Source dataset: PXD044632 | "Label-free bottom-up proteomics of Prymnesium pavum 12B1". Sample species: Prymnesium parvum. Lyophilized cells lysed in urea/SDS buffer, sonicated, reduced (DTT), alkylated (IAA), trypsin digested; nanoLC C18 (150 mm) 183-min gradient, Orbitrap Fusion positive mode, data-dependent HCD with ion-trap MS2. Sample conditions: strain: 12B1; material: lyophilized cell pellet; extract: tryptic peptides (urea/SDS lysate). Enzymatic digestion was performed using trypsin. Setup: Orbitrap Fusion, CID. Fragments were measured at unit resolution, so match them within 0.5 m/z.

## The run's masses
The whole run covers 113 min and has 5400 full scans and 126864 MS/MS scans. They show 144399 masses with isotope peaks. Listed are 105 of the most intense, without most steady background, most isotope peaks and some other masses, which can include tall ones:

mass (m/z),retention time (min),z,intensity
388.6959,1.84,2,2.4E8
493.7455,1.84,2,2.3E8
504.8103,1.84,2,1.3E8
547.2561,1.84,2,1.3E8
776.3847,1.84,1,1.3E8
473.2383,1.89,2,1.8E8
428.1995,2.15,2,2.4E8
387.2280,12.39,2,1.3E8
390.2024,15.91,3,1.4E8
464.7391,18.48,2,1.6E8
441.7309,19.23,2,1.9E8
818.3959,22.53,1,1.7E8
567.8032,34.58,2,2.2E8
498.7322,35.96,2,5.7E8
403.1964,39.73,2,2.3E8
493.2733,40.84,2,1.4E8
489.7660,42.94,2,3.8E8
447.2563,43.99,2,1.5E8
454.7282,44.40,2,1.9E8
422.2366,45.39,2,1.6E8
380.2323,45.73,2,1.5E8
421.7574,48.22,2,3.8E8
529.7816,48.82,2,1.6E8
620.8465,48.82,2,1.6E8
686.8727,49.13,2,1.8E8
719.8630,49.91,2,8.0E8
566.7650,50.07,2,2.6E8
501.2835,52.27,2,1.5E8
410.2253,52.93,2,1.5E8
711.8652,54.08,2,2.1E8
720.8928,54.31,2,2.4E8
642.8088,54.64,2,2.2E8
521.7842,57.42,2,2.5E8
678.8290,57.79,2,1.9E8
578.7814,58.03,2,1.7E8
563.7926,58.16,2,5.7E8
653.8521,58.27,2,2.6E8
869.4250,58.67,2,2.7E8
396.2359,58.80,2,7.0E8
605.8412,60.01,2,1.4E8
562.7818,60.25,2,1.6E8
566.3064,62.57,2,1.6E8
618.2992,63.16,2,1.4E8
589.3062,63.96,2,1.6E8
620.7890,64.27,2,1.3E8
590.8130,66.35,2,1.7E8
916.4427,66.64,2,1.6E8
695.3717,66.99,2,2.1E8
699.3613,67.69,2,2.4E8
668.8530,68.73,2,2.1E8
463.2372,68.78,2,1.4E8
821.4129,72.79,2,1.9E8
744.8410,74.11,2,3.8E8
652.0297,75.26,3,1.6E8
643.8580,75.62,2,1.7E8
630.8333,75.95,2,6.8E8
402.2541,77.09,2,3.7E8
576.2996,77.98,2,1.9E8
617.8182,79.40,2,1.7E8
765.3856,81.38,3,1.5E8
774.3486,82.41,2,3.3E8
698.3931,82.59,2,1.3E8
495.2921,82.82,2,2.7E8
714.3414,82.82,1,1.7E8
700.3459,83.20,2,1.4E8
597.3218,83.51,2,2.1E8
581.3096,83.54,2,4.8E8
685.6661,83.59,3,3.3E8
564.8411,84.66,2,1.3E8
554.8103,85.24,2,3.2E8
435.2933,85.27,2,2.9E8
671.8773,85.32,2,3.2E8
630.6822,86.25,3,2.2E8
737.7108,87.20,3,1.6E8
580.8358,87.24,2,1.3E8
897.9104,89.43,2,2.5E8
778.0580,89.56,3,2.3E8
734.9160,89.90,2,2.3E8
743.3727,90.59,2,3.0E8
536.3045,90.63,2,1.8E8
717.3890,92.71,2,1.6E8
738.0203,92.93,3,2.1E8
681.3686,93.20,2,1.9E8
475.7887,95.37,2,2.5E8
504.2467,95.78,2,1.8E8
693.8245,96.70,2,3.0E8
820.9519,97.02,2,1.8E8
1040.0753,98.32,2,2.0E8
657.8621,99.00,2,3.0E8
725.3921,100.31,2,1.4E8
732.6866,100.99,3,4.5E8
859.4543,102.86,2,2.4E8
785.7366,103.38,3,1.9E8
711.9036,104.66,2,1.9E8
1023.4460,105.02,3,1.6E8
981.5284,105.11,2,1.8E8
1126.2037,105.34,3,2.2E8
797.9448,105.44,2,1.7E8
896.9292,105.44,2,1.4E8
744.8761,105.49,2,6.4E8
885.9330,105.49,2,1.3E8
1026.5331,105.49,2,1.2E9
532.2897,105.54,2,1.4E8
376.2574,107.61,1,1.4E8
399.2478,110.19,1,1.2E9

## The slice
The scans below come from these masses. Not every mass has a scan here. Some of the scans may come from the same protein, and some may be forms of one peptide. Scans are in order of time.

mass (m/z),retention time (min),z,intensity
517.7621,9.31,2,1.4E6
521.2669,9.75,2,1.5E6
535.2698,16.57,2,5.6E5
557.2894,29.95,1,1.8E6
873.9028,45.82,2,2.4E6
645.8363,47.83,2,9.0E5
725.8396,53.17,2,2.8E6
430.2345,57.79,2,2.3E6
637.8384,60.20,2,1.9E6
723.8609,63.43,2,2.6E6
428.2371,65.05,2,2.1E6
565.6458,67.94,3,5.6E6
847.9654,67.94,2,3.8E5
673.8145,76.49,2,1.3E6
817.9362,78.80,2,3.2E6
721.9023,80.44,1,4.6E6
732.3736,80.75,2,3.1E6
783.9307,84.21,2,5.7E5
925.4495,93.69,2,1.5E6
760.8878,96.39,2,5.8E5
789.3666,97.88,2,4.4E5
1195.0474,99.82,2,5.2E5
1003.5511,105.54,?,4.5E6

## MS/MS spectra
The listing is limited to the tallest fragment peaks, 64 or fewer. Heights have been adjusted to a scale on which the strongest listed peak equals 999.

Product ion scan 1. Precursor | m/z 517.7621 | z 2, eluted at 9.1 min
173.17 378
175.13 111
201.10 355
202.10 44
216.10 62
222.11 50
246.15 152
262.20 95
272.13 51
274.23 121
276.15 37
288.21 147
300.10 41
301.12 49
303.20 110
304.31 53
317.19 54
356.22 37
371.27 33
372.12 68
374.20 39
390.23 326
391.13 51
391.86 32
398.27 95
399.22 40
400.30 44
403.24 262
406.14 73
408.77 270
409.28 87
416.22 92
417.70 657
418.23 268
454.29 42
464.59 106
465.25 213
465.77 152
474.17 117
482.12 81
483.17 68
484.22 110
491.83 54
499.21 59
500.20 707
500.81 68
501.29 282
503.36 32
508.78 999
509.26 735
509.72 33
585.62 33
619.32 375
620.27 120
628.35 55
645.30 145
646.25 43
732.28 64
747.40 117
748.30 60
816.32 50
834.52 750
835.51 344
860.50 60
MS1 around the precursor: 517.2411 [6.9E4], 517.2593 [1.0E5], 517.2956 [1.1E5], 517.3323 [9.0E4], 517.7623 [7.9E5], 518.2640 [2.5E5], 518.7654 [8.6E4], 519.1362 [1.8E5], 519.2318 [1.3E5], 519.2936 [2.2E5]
Assigned peaks: y1 +R = 175.13, y2 +A = 246.15, y3 +G = 303.20, y4 +S = 390.23, y6 +TQ = 619.32, y7 +Q = 747.40, y7^2 = 374.20, y8 +S = 834.52, y8^2 = 417.70, y9^2 +L = 474.17, b2 +SL = 201.10, b3 +S = 288.21, b4 +Q = 416.22, b6 +TQ = 645.30, b7 +S = 732.28, b9 +GA = 860.50, y4-18 = 372.12, y8-18 = 816.32, y8-18^2 = 408.77, y9-18^2 = 465.25, b4-18 = 398.27, b5-18 = 499.21, b6-17 = 628.35, a2 = 173.17, precursor-18^2 = 508.78, y4+i = 391.13, y6+i = 620.27, b6+i = 646.25, y7+i = 748.30, y8+i = 835.51
Peptide candidates:
- SLSQTQSGAR, probability 99%
Protein: Calmodulin (AB1Y20_001329, A0AB34KD48)

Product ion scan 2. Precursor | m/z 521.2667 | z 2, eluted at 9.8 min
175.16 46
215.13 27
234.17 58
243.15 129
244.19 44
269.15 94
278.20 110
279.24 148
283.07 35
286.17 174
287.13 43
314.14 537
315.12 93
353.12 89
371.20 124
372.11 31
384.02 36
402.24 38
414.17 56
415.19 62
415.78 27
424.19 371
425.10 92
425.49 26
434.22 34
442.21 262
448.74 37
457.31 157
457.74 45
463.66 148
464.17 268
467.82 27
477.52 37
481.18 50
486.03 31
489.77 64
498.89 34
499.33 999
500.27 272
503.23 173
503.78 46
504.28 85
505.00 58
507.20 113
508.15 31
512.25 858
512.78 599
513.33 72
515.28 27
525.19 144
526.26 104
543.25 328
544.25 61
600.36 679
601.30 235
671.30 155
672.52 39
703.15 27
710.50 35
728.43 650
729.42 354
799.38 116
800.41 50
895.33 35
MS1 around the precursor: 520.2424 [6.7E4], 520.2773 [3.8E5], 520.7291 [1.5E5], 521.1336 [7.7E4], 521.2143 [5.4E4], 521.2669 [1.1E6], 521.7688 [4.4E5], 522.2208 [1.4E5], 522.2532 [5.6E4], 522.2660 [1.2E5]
Assigned peaks: y2 +SK = 234.17, y4 +PA = 402.24, y5 +P = 499.33, y6 +T = 600.36, y7 +A = 671.30, y8 +G = 728.43, y9 +A = 799.38, y11^2 +GG = 457.31, b4 = 243.15, b5 +A = 314.14, b6 +G = 371.20, b7 +A = 442.21, b8 +T = 543.25, b6-18 = 353.12, b7-18 = 424.19, b8-18 = 525.19, a4 = 215.13, a5 = 286.17, a8 = 515.28, precursor-18^2 = 512.25, b6+i = 372.11, b7-18+i = 425.10, y5+i = 500.27, b8+i = 544.25, y6+i = 601.30, y8+i = 729.42, y9+i = 800.41
Peptide candidates:
- GAGGAGATPPASK, probability 99%
Protein: Calmodulin (AB1Y20_001329, A0AB34KD48)

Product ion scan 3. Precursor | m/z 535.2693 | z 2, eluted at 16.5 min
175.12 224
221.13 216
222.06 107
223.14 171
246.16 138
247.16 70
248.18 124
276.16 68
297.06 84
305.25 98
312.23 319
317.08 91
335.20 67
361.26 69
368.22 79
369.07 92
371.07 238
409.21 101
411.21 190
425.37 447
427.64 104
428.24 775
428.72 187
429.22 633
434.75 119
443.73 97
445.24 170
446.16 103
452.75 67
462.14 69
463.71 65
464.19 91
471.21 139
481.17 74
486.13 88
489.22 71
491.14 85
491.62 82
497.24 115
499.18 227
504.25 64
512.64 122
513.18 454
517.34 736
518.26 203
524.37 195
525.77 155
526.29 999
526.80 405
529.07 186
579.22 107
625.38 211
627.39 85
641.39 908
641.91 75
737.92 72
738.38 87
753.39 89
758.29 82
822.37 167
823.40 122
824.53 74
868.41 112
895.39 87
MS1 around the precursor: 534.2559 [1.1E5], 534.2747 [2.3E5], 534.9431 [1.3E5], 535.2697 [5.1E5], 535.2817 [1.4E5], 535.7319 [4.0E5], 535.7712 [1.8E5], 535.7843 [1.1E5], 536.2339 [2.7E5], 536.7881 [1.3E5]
Assigned peaks: y1 +R = 175.12, y2 +H = 312.23, y3 +L = 425.37, y4 +V = 524.37, y5 +T = 625.38, y6 +Q = 753.39, y7 +D = 868.41, y7^2 = 434.75, b3 +SND = 317.08, b4 +Q = 445.24, b8 = 895.39, y6-18^2 = 368.22, b6-18 = 627.39, precursor-18^2 = 526.29
Peptide candidates:
- SNDQTVLHR, probability 99%
Protein: Calmodulin (AB1Y20_001329, A0AB34KD48)

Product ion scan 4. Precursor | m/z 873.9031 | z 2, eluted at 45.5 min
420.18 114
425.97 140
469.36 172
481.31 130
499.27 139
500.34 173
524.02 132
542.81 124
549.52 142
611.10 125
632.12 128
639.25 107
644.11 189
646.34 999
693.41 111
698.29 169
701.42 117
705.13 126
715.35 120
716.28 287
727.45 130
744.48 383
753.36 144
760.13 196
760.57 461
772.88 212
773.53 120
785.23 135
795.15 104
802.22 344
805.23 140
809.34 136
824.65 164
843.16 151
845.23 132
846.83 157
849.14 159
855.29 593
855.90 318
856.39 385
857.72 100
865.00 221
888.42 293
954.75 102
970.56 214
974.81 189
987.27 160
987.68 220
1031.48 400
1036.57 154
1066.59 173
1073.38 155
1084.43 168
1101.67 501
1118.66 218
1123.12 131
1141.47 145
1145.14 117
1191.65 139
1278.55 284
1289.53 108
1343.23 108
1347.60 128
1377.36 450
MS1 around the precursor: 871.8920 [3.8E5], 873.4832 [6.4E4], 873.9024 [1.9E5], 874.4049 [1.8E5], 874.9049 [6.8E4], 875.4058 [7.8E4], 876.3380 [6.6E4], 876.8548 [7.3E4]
Assigned peaks: y5 = 549.52, y6 +P = 646.34, y7 +N = 760.57, y10 +GDV = 1031.48, y11 +S = 1118.66, y12 +C(cam) = 1278.55, y13 +V = 1377.36, y14^2 +Q = 753.36, b4 = 469.36, b6 +C(cam)S = 716.28, b7 +G = 773.53, b8 +D = 888.42, b9 +V = 987.68, b10 +N = 1101.67, y14-18^2 = 744.48, b6-18 = 698.29, b10-17 = 1084.43, precursor-18^2 = 865.00
Peptide candidates:
- LQQVC(cam)SGDVNPDTASR, probability 99%
Protein: Calmodulin (AB1Y20_001329, A0AB34KD48)

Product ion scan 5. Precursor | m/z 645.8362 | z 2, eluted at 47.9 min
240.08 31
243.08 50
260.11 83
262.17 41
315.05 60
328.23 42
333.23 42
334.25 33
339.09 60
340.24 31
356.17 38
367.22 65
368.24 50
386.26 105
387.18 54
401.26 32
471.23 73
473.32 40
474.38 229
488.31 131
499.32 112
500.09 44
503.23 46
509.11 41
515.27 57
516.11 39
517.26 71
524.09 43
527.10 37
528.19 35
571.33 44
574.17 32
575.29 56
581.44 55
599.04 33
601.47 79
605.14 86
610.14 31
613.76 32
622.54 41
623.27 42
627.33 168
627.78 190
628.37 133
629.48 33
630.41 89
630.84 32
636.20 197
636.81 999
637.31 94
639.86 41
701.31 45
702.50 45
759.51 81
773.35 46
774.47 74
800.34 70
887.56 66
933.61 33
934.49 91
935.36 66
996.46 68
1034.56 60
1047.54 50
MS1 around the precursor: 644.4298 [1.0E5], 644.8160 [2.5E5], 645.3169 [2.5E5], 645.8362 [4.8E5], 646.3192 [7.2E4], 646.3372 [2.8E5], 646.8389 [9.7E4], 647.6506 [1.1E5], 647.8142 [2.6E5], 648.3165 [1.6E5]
Assigned peaks: y2 +LK = 260.11, y4 +TI = 474.38, y6 +GV = 630.41, y7 +E = 759.51, y8 +Q = 887.56, y9 +M(ox) = 1034.56, b2-17 = 240.08, b3-18 = 386.26, b4-17 = 515.27, b6-17 = 701.31, b7-17 = 800.34, precursor-18^2 = 636.81
Peptide candidates:
- QQM(ox)QEGVTILK, probability 99%
Protein: Calmodulin (AB1Y20_001329, A0AB34KD48)

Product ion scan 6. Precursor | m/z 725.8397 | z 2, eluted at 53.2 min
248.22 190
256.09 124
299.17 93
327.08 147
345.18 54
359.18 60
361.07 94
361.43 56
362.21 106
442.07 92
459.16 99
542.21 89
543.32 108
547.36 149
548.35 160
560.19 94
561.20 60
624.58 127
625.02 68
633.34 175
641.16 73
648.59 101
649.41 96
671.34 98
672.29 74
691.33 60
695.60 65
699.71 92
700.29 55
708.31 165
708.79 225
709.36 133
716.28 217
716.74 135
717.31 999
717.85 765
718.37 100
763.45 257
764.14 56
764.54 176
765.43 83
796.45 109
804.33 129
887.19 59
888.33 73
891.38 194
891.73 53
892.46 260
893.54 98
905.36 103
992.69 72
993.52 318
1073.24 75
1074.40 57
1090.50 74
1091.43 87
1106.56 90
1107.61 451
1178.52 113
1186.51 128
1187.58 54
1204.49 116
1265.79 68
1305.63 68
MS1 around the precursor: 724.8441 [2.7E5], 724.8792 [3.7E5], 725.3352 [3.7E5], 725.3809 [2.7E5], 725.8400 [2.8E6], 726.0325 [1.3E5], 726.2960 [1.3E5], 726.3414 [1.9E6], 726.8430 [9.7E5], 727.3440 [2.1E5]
Assigned peaks: y2 +TK = 248.22, y3 +I = 361.07, y4 +W = 547.36, y5 +T = 648.59, y6 +D = 763.45, y7 +Q = 891.38, y8 +T = 992.69, y9 +N = 1106.56, b4 = 345.18, b5 +N = 459.16, b6 +T = 560.19, b10 = 1090.50, b3-18 = 256.09, b4-18 = 327.08, b5-17 = 442.07, b6-18 = 542.21, b6-17 = 543.32, b7-17 = 671.34, b9-17 = 887.19, b11-17 = 1186.51, precursor-18^2 = 717.31, b11-17+i = 1187.58
Peptide candidates:
- ADSANTQDTWITK, probability 99%
Protein: Calmodulin (AB1Y20_001329, A0AB34KD48)

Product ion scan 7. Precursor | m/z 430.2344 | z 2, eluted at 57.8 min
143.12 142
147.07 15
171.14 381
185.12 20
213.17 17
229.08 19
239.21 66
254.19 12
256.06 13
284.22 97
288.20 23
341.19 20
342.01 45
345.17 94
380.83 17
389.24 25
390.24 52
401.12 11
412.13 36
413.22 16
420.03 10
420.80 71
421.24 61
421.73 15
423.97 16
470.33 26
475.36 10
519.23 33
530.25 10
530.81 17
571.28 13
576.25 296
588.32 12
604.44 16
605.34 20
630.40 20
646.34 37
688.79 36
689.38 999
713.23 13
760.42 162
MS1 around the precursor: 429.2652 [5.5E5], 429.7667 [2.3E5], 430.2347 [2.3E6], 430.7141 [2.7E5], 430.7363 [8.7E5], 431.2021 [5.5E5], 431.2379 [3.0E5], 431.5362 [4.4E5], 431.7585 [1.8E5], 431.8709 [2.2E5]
Assigned peaks: y3 +GWK = 390.24, y4 +E = 519.23, y5 +G = 576.25, y6 +L = 689.38, y6^2 = 345.17, y7 +A = 760.42, b2 +VA = 171.14, b3 +L = 284.22, b5 +GE = 470.33, a2 = 143.12, precursor-18^2 = 421.24
Peptide candidates:
- VALGEGWK, probability 99%
Protein: Calmodulin (AB1Y20_001329, A0AB34KD48)

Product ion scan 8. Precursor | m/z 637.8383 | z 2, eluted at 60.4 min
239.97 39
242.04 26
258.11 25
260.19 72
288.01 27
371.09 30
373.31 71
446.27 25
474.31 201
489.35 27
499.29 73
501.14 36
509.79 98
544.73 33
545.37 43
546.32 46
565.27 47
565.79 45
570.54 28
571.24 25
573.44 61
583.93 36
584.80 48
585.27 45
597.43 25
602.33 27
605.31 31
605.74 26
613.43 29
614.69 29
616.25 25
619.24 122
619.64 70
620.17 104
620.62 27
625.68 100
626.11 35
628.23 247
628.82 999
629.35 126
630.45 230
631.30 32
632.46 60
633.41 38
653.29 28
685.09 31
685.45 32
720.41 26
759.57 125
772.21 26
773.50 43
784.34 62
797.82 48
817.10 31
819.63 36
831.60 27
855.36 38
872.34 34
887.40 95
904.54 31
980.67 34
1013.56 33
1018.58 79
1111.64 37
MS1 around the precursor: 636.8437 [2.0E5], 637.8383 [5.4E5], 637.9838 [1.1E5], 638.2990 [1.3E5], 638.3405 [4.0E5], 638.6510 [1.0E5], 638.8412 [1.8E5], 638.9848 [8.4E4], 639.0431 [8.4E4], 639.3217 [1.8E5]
Against scan 5, this peptide measures about 16.00 Da lighter. Shared peaks include that scan's y2, y4, y6, y7 and y8. Shifted by that mass: scan 5's y9 to 1018.58.
Assigned peaks: y2 +LK = 260.19, y3 +I = 373.31, y4 +T = 474.31, y5 +V = 573.44, y6 +G = 630.45, y7 +E = 759.57, y8 +Q = 887.40, y9 +M = 1018.58, y9^2 = 509.79, y6-17 = 613.43, b3-17 = 371.09, b4-17 = 499.29, b5-17 = 628.23, b7-17 = 784.34, b10-17 = 1111.64, precursor-18^2 = 628.82, y6+i = 631.30
Peptide candidates:
- QQMQEGVTILK, probability 99%
Protein: Calmodulin (AB1Y20_001329, A0AB34KD48)

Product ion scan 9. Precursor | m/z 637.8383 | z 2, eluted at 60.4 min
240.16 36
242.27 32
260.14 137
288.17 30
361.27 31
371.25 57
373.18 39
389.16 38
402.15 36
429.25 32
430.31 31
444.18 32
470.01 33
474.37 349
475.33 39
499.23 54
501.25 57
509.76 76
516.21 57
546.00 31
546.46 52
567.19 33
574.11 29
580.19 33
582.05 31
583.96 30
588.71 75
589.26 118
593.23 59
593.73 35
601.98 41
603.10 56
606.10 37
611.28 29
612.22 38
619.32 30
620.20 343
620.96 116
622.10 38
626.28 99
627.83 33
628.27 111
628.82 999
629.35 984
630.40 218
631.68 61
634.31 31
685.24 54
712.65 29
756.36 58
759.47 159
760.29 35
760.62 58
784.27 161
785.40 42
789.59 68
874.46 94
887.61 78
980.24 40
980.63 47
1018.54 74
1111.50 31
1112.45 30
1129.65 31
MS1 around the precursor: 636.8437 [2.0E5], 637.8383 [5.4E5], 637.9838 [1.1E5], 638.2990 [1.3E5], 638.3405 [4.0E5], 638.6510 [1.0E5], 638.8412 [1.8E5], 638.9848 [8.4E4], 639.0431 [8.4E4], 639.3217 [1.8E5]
The same precursor as scan 8 and at about the same time. Shared peaks include that scan's y2, y3, y4, y6, y7, y8, y9 and y9^2.
Assigned peaks: y2 +LK = 260.14, y3 +I = 373.18, y4 +T = 474.37, y6 +GV = 630.40, y7 +E = 759.47, y8 +Q = 887.61, y9 +M = 1018.54, y9^2 = 509.76, b4 = 516.21, y2-18 = 242.27, y10-17 = 1129.65, b2-17 = 240.16, b4-17 = 499.23, b5-17 = 628.27, b6-17 = 685.24, b7-17 = 784.27, b10-17 = 1111.50, a8 = 874.46, precursor-18^2 = 628.82, y4+i = 475.33, y7+i = 760.29, b7-17+i = 785.40
Peptide candidates:
- QQMQEGVTILK, probability 99%
Protein: Calmodulin (AB1Y20_001329, A0AB34KD48)

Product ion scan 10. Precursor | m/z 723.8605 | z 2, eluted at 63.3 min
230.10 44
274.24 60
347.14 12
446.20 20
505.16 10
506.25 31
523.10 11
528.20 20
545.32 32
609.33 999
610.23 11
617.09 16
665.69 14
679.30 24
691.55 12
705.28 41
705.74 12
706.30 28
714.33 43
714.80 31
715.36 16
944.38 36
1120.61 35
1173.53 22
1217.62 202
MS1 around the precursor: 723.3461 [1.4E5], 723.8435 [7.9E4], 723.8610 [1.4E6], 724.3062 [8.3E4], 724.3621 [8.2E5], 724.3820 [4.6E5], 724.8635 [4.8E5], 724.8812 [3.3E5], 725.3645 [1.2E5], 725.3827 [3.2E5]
Assigned peaks: y2 +VR = 274.24, y10 = 1120.61, y11 +P = 1217.62, y11^2 = 609.33, b2 +TQ = 230.10, b11 = 1173.53, precursor-18^2 = 714.80
Peptide candidates:
- TQPPAYTGEIDVR, probability 90%
Protein: Calmodulin (AB1Y20_001329, A0AB34KD48)

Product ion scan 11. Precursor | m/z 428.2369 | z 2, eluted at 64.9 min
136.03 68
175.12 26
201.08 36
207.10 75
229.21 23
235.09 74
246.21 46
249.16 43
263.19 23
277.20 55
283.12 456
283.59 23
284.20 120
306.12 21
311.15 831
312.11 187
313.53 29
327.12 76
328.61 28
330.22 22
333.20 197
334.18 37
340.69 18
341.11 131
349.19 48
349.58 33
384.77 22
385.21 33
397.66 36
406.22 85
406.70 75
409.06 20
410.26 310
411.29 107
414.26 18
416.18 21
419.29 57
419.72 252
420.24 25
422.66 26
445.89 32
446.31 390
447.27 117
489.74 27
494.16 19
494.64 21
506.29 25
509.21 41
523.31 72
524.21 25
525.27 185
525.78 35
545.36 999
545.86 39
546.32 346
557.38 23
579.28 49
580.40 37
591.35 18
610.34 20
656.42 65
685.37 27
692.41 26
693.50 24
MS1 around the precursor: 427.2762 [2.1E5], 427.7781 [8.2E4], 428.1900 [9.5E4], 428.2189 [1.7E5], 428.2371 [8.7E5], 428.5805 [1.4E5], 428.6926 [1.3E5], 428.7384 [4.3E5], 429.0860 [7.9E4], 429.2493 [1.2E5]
Assigned peaks: y1 +R = 175.12, y2 +A = 246.21, y3 +S = 333.20, y4 +L = 446.31, y5 +V = 545.36, y6 +F = 692.41, b2 +YF = 311.15, b3 +V = 410.26, b4 +L = 523.31, b5 +S = 610.34, a2 = 283.12, b3+i = 411.29, y4+i = 447.27, b4+i = 524.21
Peptide candidates:
- YFVLSAR, probability 99%
Protein: Calmodulin (AB1Y20_001329, A0AB34KD48)

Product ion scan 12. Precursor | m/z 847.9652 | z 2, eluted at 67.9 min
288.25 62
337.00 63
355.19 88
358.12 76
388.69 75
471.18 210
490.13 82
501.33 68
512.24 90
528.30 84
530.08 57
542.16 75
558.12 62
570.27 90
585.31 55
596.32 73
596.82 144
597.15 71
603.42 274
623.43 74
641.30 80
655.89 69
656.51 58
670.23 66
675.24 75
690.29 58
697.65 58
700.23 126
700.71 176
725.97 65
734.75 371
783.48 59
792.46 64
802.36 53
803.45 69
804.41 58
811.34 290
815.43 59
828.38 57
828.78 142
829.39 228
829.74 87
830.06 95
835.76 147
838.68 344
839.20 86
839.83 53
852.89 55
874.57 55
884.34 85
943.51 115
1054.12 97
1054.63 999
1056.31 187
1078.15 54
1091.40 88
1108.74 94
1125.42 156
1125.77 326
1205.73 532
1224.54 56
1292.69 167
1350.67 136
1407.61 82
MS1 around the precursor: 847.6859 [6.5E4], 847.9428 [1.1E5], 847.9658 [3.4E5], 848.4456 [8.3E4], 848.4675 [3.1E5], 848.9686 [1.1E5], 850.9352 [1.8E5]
Assigned peaks: y2 +IR = 288.25, y5 +VSE = 603.42, y6 +P = 700.23, y7 +K = 828.38, y9 +PE = 1054.63, y10 +A = 1125.77, y11 +V = 1224.54, y13^2 +ED = 734.75, b4 = 471.18, b5 +V = 570.27, b6 +A = 641.30, b13 = 1407.61, y5-18 = 585.31, y10-17 = 1108.74, b6-18 = 623.43, precursor-18^2 = 838.68
Peptide candidates:
- LLEDVAPEKPVSEIR, probability 99%
Protein: Calmodulin (AB1Y20_001329, A0AB34KD48)

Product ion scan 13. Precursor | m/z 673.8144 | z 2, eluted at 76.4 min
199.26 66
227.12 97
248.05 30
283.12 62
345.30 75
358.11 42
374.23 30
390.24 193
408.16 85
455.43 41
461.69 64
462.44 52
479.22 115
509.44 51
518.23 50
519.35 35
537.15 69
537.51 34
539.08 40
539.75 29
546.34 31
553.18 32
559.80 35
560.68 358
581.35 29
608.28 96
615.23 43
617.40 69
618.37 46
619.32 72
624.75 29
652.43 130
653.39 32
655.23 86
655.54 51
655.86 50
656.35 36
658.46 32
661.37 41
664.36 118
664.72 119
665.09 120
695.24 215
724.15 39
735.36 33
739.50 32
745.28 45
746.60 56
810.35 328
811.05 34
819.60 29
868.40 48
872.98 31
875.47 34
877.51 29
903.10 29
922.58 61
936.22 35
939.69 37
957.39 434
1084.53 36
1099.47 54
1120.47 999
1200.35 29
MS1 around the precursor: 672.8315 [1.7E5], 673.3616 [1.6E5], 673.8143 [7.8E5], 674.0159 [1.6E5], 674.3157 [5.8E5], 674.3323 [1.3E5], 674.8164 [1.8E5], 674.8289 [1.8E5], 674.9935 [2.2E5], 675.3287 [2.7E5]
Assigned peaks: y2 +TK = 248.05, y3 +C(cam) = 408.16, y4 +A = 479.22, y5 +E = 608.28, y6 +S = 695.24, y7 +D = 810.35, y8 +F = 957.39, y9 +Y = 1120.47, y9^2 = 560.68, y10^2 +L = 617.40, b2 +LL = 227.12, b3 +Y = 390.24, b5 +FD = 652.43, b6 +S = 739.50, b7 +E = 868.40, b9 +AC(cam) = 1099.47, a2 = 199.26, precursor-18^2 = 665.09, b5+i = 653.39
Peptide candidates:
- LLYFDSEAC(cam)TK, probability 99%
Protein: Calmodulin (AB1Y20_001329, A0AB34KD48)

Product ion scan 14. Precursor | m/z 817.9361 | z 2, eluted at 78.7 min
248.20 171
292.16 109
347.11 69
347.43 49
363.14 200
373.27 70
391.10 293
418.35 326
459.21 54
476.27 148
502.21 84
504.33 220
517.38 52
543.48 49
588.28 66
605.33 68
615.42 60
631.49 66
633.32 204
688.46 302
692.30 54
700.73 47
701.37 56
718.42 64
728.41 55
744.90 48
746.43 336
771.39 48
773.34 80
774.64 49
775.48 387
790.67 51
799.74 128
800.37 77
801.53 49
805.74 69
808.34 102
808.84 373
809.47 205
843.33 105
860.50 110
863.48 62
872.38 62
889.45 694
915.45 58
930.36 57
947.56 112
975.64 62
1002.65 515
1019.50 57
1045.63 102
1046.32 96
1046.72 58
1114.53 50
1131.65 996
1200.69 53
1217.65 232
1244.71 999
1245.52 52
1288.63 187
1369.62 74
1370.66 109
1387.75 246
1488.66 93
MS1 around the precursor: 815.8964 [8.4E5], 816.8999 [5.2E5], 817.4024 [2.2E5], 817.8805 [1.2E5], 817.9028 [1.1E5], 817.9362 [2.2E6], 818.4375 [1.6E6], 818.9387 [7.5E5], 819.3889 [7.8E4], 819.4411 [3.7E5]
Assigned peaks: y2 +TK = 248.20, y3 +V = 347.43, y4 +A = 418.35, y5 +V = 517.38, y6 +N = 631.49, y7 +G = 688.46, y8 +S = 775.48, y9 +N = 889.45, y10 +L = 1002.65, y10^2 = 502.21, y11 +E = 1131.65, y12 +I = 1244.71, b3 +YAG = 292.16, b4 +V = 391.10, b5 +I = 504.33, b6 +E = 633.32, b7 +L = 746.43, b8 +N = 860.50, b9 +S = 947.56, b12 +GNV = 1217.65, b13 +A = 1288.63, b14 +V = 1387.75, b15 +T = 1488.66, y11-17 = 1114.53, b4-18 = 373.27, b6-18 = 615.42, b7-18 = 728.41, b12-17 = 1200.69, b14-17 = 1370.66, a4 = 363.14, a5 = 476.27, a6 = 605.33, a7 = 718.42, precursor-18^2 = 808.84, y12+i = 1245.52
Peptide candidates:
- YAGVIELNSGNVAVTK, probability 99%
Protein: Calmodulin (AB1Y20_001329, A0AB34KD48)

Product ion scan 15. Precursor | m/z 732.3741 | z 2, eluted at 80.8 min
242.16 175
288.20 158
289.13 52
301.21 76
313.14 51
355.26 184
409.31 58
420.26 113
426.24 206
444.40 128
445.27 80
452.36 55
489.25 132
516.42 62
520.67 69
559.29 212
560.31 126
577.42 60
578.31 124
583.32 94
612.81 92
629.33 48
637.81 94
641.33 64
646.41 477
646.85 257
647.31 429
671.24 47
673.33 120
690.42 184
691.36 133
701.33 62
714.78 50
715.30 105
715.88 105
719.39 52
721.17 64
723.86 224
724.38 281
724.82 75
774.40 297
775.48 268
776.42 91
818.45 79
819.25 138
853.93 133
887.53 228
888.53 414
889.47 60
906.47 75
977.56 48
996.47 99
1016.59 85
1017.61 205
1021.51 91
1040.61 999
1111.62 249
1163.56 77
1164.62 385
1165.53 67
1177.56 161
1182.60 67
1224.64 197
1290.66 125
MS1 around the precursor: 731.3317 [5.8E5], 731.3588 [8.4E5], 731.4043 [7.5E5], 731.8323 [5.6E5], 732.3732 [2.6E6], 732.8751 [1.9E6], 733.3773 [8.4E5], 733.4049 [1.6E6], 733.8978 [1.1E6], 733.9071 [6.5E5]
Assigned peaks: y2 +LR = 288.20, y6 = 646.41, y7 +Q = 774.40, y8 +L = 887.53, y9 +E = 1016.59, y10 +F = 1163.56, b3 +TAQ = 301.21, b5 +FE = 577.42, b6 +L = 690.42, b7 +Q = 818.45, y4-18 = 426.24, y6-17 = 629.33, b6-17 = 673.33, b8-17 = 888.53, a4 = 420.26, y4 or y8^2 = 444.40, b5-18 or y5 = 559.29, b8-17+i = 889.47
Peptide candidates:
- TAQFELQSDGVLR, probability 99%
Protein: Calmodulin (AB1Y20_001329, A0AB34KD48)

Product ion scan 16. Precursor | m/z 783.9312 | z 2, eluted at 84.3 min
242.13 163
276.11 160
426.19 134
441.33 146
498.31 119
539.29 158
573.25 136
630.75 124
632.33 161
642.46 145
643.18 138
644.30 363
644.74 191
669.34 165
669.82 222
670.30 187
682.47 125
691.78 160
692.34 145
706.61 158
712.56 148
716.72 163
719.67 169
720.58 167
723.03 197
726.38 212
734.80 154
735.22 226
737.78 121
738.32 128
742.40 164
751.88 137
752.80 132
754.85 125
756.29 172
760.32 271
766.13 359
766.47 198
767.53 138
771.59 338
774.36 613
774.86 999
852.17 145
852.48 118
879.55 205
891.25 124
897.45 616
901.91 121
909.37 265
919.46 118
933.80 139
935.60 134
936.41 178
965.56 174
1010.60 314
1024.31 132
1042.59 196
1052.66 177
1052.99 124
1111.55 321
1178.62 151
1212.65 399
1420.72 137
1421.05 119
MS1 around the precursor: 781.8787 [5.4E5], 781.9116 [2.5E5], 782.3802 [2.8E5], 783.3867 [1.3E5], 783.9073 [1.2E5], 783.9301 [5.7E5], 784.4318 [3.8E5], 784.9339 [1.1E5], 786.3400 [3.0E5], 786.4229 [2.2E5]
Assigned peaks: y2 +EK = 276.11, y5 +GWL = 632.33, y6 +Q = 760.32, y7 +H = 897.45, y8 +L = 1010.60, y9 +T = 1111.55, y10 +T = 1212.65, b3 +GAL = 242.13, b7 = 670.30, b9 +HQ = 935.60, b11 +GW = 1178.62, b13 +LE = 1420.72, y6-18 = 742.40, b6-18 = 539.29, precursor-18^2 = 774.86
Peptide candidates:
- GALITTLHQGWLEK, probability 99%
Protein: Calmodulin (AB1Y20_001329, A0AB34KD48)

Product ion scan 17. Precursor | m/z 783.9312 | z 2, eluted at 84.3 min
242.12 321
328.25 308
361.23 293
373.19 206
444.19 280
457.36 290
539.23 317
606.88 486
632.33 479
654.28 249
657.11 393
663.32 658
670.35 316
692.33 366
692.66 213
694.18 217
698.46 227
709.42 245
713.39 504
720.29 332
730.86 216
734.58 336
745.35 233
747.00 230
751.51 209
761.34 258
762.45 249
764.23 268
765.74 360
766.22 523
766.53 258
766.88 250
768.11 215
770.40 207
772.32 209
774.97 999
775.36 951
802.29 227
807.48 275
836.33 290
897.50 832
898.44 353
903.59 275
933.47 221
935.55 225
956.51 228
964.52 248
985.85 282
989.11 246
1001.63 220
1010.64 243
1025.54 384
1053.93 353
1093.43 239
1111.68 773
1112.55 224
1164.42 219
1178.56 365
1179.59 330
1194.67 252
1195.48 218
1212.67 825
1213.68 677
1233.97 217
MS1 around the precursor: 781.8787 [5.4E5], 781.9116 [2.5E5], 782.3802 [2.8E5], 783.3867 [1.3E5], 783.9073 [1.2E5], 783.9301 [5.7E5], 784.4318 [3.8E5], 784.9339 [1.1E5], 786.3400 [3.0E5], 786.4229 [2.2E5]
Same precursor as scan 16 and at about the same time. Recurring here: that scan's b7, b9, b11, y5, y7, y8, y9 and y10.
Assigned peaks: y5 = 632.33, y7 +HQ = 897.50, y8 +L = 1010.64, y9 +T = 1111.68, y10 +T = 1212.67, y10^2 = 606.88, y11^2 +I = 663.32, b3 +GAL = 242.12, b7 = 670.35, b8 +H = 807.48, b9 +Q = 935.55, b11 +GW = 1178.56, b6-18 = 539.23, a10 = 964.52, precursor-18^2 = 774.97, y7+i = 898.44, y9+i = 1112.55, b11+i = 1179.59, y10+i = 1213.68
Peptide candidates:
- GALITTLHQGWLEK, probability 99%
Protein: Calmodulin (AB1Y20_001329, A0AB34KD48)

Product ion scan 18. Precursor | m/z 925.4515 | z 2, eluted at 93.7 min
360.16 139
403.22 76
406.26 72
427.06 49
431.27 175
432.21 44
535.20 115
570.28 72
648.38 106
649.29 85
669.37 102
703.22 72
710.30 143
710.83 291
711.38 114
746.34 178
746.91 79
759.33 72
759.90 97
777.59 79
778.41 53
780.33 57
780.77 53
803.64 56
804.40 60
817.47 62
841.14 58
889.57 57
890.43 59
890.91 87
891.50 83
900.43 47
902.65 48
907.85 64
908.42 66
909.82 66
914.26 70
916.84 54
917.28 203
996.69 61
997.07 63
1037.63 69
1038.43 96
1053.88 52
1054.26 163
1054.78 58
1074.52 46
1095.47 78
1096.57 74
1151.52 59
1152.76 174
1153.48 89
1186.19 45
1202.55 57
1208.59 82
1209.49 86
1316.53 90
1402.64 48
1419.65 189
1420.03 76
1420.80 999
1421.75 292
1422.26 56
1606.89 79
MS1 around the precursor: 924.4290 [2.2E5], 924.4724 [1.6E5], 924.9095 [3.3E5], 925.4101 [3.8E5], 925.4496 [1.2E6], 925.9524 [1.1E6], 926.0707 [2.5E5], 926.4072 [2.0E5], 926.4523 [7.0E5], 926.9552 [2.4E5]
Assigned peaks: y4 = 406.26, y5 +E = 535.20, y6 +I = 648.38, y7 +E = 777.59, y8 +L = 890.43, y9 +F = 1037.63, y11 +GG = 1151.52, y12 +G = 1208.59, y14 +PN = 1419.65, y14^2 = 710.83, y15^2 +A = 746.34, y16^2 +D = 803.64, b3 +MID = 360.16, b4 +A = 431.27, b12 = 1202.55, y7-18 = 759.33, y14-17 = 1402.64, a4 = 403.22, precursor-17^2 = 917.28, b4+i = 432.21
Peptide candidates:
- MIDAPNGGGFLEIETASK, probability 99%
Protein: Calmodulin (AB1Y20_001329, A0AB34KD48)

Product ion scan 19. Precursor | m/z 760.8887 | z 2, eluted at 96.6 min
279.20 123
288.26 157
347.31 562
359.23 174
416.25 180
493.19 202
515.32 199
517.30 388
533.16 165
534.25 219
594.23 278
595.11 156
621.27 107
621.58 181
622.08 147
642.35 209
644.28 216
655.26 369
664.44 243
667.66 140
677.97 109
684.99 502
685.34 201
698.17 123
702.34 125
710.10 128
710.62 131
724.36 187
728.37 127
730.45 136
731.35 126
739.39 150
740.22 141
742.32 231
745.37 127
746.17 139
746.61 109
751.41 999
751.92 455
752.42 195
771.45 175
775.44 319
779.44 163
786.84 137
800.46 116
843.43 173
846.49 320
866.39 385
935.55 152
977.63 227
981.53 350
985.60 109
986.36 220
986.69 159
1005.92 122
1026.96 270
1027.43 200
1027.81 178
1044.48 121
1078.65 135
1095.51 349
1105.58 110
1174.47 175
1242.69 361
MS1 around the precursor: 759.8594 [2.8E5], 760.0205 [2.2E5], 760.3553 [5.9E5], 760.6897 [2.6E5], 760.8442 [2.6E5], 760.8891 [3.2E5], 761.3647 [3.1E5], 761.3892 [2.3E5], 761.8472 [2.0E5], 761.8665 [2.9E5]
Assigned peaks: y2 +LR = 288.26, y3 +A = 359.23, y4 +G = 416.25, y5 +V = 515.32, y6 +E = 644.28, y7 +M = 775.44, y8 +A = 846.49, y9 +M = 977.63, y10 +T = 1078.65, b10 = 1105.58, b7-18 = 728.37, precursor-18^2 = 751.41
Peptide candidates:
- LLESTMAMEVGALR, probability 99%
Protein: Calmodulin (AB1Y20_001329, A0AB34KD48)

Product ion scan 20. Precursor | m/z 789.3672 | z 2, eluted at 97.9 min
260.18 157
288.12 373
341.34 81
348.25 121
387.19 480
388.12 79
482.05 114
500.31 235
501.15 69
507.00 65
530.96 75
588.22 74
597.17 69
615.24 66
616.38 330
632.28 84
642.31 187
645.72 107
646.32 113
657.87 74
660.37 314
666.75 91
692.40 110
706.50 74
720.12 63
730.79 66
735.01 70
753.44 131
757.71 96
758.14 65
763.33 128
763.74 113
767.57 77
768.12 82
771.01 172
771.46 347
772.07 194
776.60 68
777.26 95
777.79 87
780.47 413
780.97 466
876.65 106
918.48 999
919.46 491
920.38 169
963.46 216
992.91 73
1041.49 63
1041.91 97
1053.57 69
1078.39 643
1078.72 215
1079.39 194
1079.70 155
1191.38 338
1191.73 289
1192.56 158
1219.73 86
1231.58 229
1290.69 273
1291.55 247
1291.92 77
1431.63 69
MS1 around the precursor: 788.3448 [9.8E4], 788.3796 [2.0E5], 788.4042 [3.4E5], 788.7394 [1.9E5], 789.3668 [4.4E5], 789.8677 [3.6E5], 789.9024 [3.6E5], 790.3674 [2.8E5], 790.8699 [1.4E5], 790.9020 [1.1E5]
Assigned peaks: y6 = 706.50, y8 +PD = 918.48, y9 +C(cam) = 1078.39, y10 +L = 1191.38, y11 +V = 1290.69, y11^2 = 645.72, b2 +TW = 288.12, b3 +V = 387.19, b4 +L = 500.31, b5 +C(cam) = 660.37, b12 = 1431.63, y9-18^2 = 530.96, b5-18 = 642.31, b9-17 = 1041.49, a2 or y2-18 = 260.18, a5 or y5-17 = 632.28, precursor-18^2 = 780.47, b3+i = 388.12, b4+i = 501.15, y8+i = 919.46, y11+i = 1291.55
Peptide candidates:
- TWVLC(cam)PDGELEMK, probability 99%
Protein: Calmodulin (AB1Y20_001329, A0AB34KD48)

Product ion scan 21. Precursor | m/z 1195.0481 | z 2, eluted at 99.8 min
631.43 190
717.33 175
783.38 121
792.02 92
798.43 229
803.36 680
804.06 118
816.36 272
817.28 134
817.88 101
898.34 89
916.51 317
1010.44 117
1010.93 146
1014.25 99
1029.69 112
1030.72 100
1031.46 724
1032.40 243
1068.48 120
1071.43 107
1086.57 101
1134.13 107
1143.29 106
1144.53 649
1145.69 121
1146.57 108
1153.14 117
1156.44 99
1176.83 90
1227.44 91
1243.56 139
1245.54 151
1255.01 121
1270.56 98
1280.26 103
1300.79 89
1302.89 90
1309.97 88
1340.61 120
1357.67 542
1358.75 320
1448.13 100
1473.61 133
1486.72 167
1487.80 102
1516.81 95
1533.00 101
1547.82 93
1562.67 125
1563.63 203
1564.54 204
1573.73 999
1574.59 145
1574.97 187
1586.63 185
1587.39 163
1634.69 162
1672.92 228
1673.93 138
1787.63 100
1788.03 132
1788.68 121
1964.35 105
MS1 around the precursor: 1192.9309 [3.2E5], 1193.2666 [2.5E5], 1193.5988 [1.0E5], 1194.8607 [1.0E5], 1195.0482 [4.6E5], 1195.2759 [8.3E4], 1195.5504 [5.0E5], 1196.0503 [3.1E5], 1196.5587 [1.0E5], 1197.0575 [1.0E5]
Assigned peaks: y5 = 631.43, y7 +GD = 803.36, y8 +L = 916.51, y9 +D = 1031.46, y10 +I = 1144.53, y11 +V = 1243.56, y12 +G = 1300.79, y13 +G = 1357.67, y14 +E = 1486.72, y15 +S = 1573.73, y16 +V = 1672.92, y20^2 = 1029.69, b7 = 717.33, b8 +V = 816.36, b10 +SE = 1032.40, b13 +GGV = 1245.54, b15 +ID = 1473.61, b16 +L = 1586.63, b11-18 = 1071.43, b13-18 = 1227.44, b14-18 or y13-17 = 1340.61, b8+i = 817.28, y10+i = 1145.69, y13+i = 1358.75, y14+i = 1487.80, y15+i = 1574.59, y16+i = 1673.93
Peptide candidates:
- SEDQAADVSEGGVIDLGDVDEIR, probability 99%
Protein: Calmodulin (AB1Y20_001329, A0AB34KD48)

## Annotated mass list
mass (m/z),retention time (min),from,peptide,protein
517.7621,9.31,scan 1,SLSQTQSGAR,Calmodulin (A0AB34KD48)
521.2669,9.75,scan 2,GAGGAGATPPASK,Calmodulin (A0AB34KD48)
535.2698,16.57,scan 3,SNDQTVLHR,Calmodulin (A0AB34KD48)
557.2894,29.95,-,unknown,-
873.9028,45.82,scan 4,LQQVC(cam)SGDVNPDTASR,Calmodulin (A0AB34KD48)
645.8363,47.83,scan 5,QQM(ox)QEGVTILK,Calmodulin (A0AB34KD48)
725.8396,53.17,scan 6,ADSANTQDTWITK,Calmodulin (A0AB34KD48)
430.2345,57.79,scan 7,VALGEGWK,Calmodulin (A0AB34KD48)
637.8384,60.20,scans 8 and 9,QQMQEGVTILK,Calmodulin (A0AB34KD48)
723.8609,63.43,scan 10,TQPPAYTGEIDVR,Calmodulin (A0AB34KD48)
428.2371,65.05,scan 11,YFVLSAR,Calmodulin (A0AB34KD48)
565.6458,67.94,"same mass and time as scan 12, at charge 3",LLEDVAPEKPVSEIR,Calmodulin (A0AB34KD48)
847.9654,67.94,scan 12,LLEDVAPEKPVSEIR,Calmodulin (A0AB34KD48)
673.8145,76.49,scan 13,LLYFDSEAC(cam)TK,Calmodulin (A0AB34KD48)
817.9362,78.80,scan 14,YAGVIELNSGNVAVTK,Calmodulin (A0AB34KD48)
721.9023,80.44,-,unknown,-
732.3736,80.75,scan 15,TAQFELQSDGVLR,Calmodulin (A0AB34KD48)
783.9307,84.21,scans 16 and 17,GALITTLHQGWLEK,Calmodulin (A0AB34KD48)
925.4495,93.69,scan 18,MIDAPNGGGFLEIETASK,Calmodulin (A0AB34KD48)
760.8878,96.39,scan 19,LLESTMAMEVGALR,Calmodulin (A0AB34KD48)
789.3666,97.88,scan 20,TWVLC(cam)PDGELEMK,Calmodulin (A0AB34KD48)
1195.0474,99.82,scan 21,SEDQAADVSEGGVIDLGDVDEIR,Calmodulin (A0AB34KD48)
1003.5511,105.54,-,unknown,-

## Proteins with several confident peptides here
- Scans 1, 2, 3, 4, 5, 6, 7, 8, 9, 10, 11, 12, 13, 14, 15, 16, 17, 18, 19, 20 and 21: 18 peptides of Calmodulin (AB1Y20_001329, A0AB34KD48). These scans cover residues 1016-1029, 1049-1061, 1068-1085, 1091-1099, 1145-1155, 1219-1229, 1337-1350, 1355-1362, 1365-1371, 1390-1412, 1432-1460, 1494-1506, 1564-1578, 1650-1662, 1674-1686, 1691-1700 and 1765-1780 of its 1949 residues.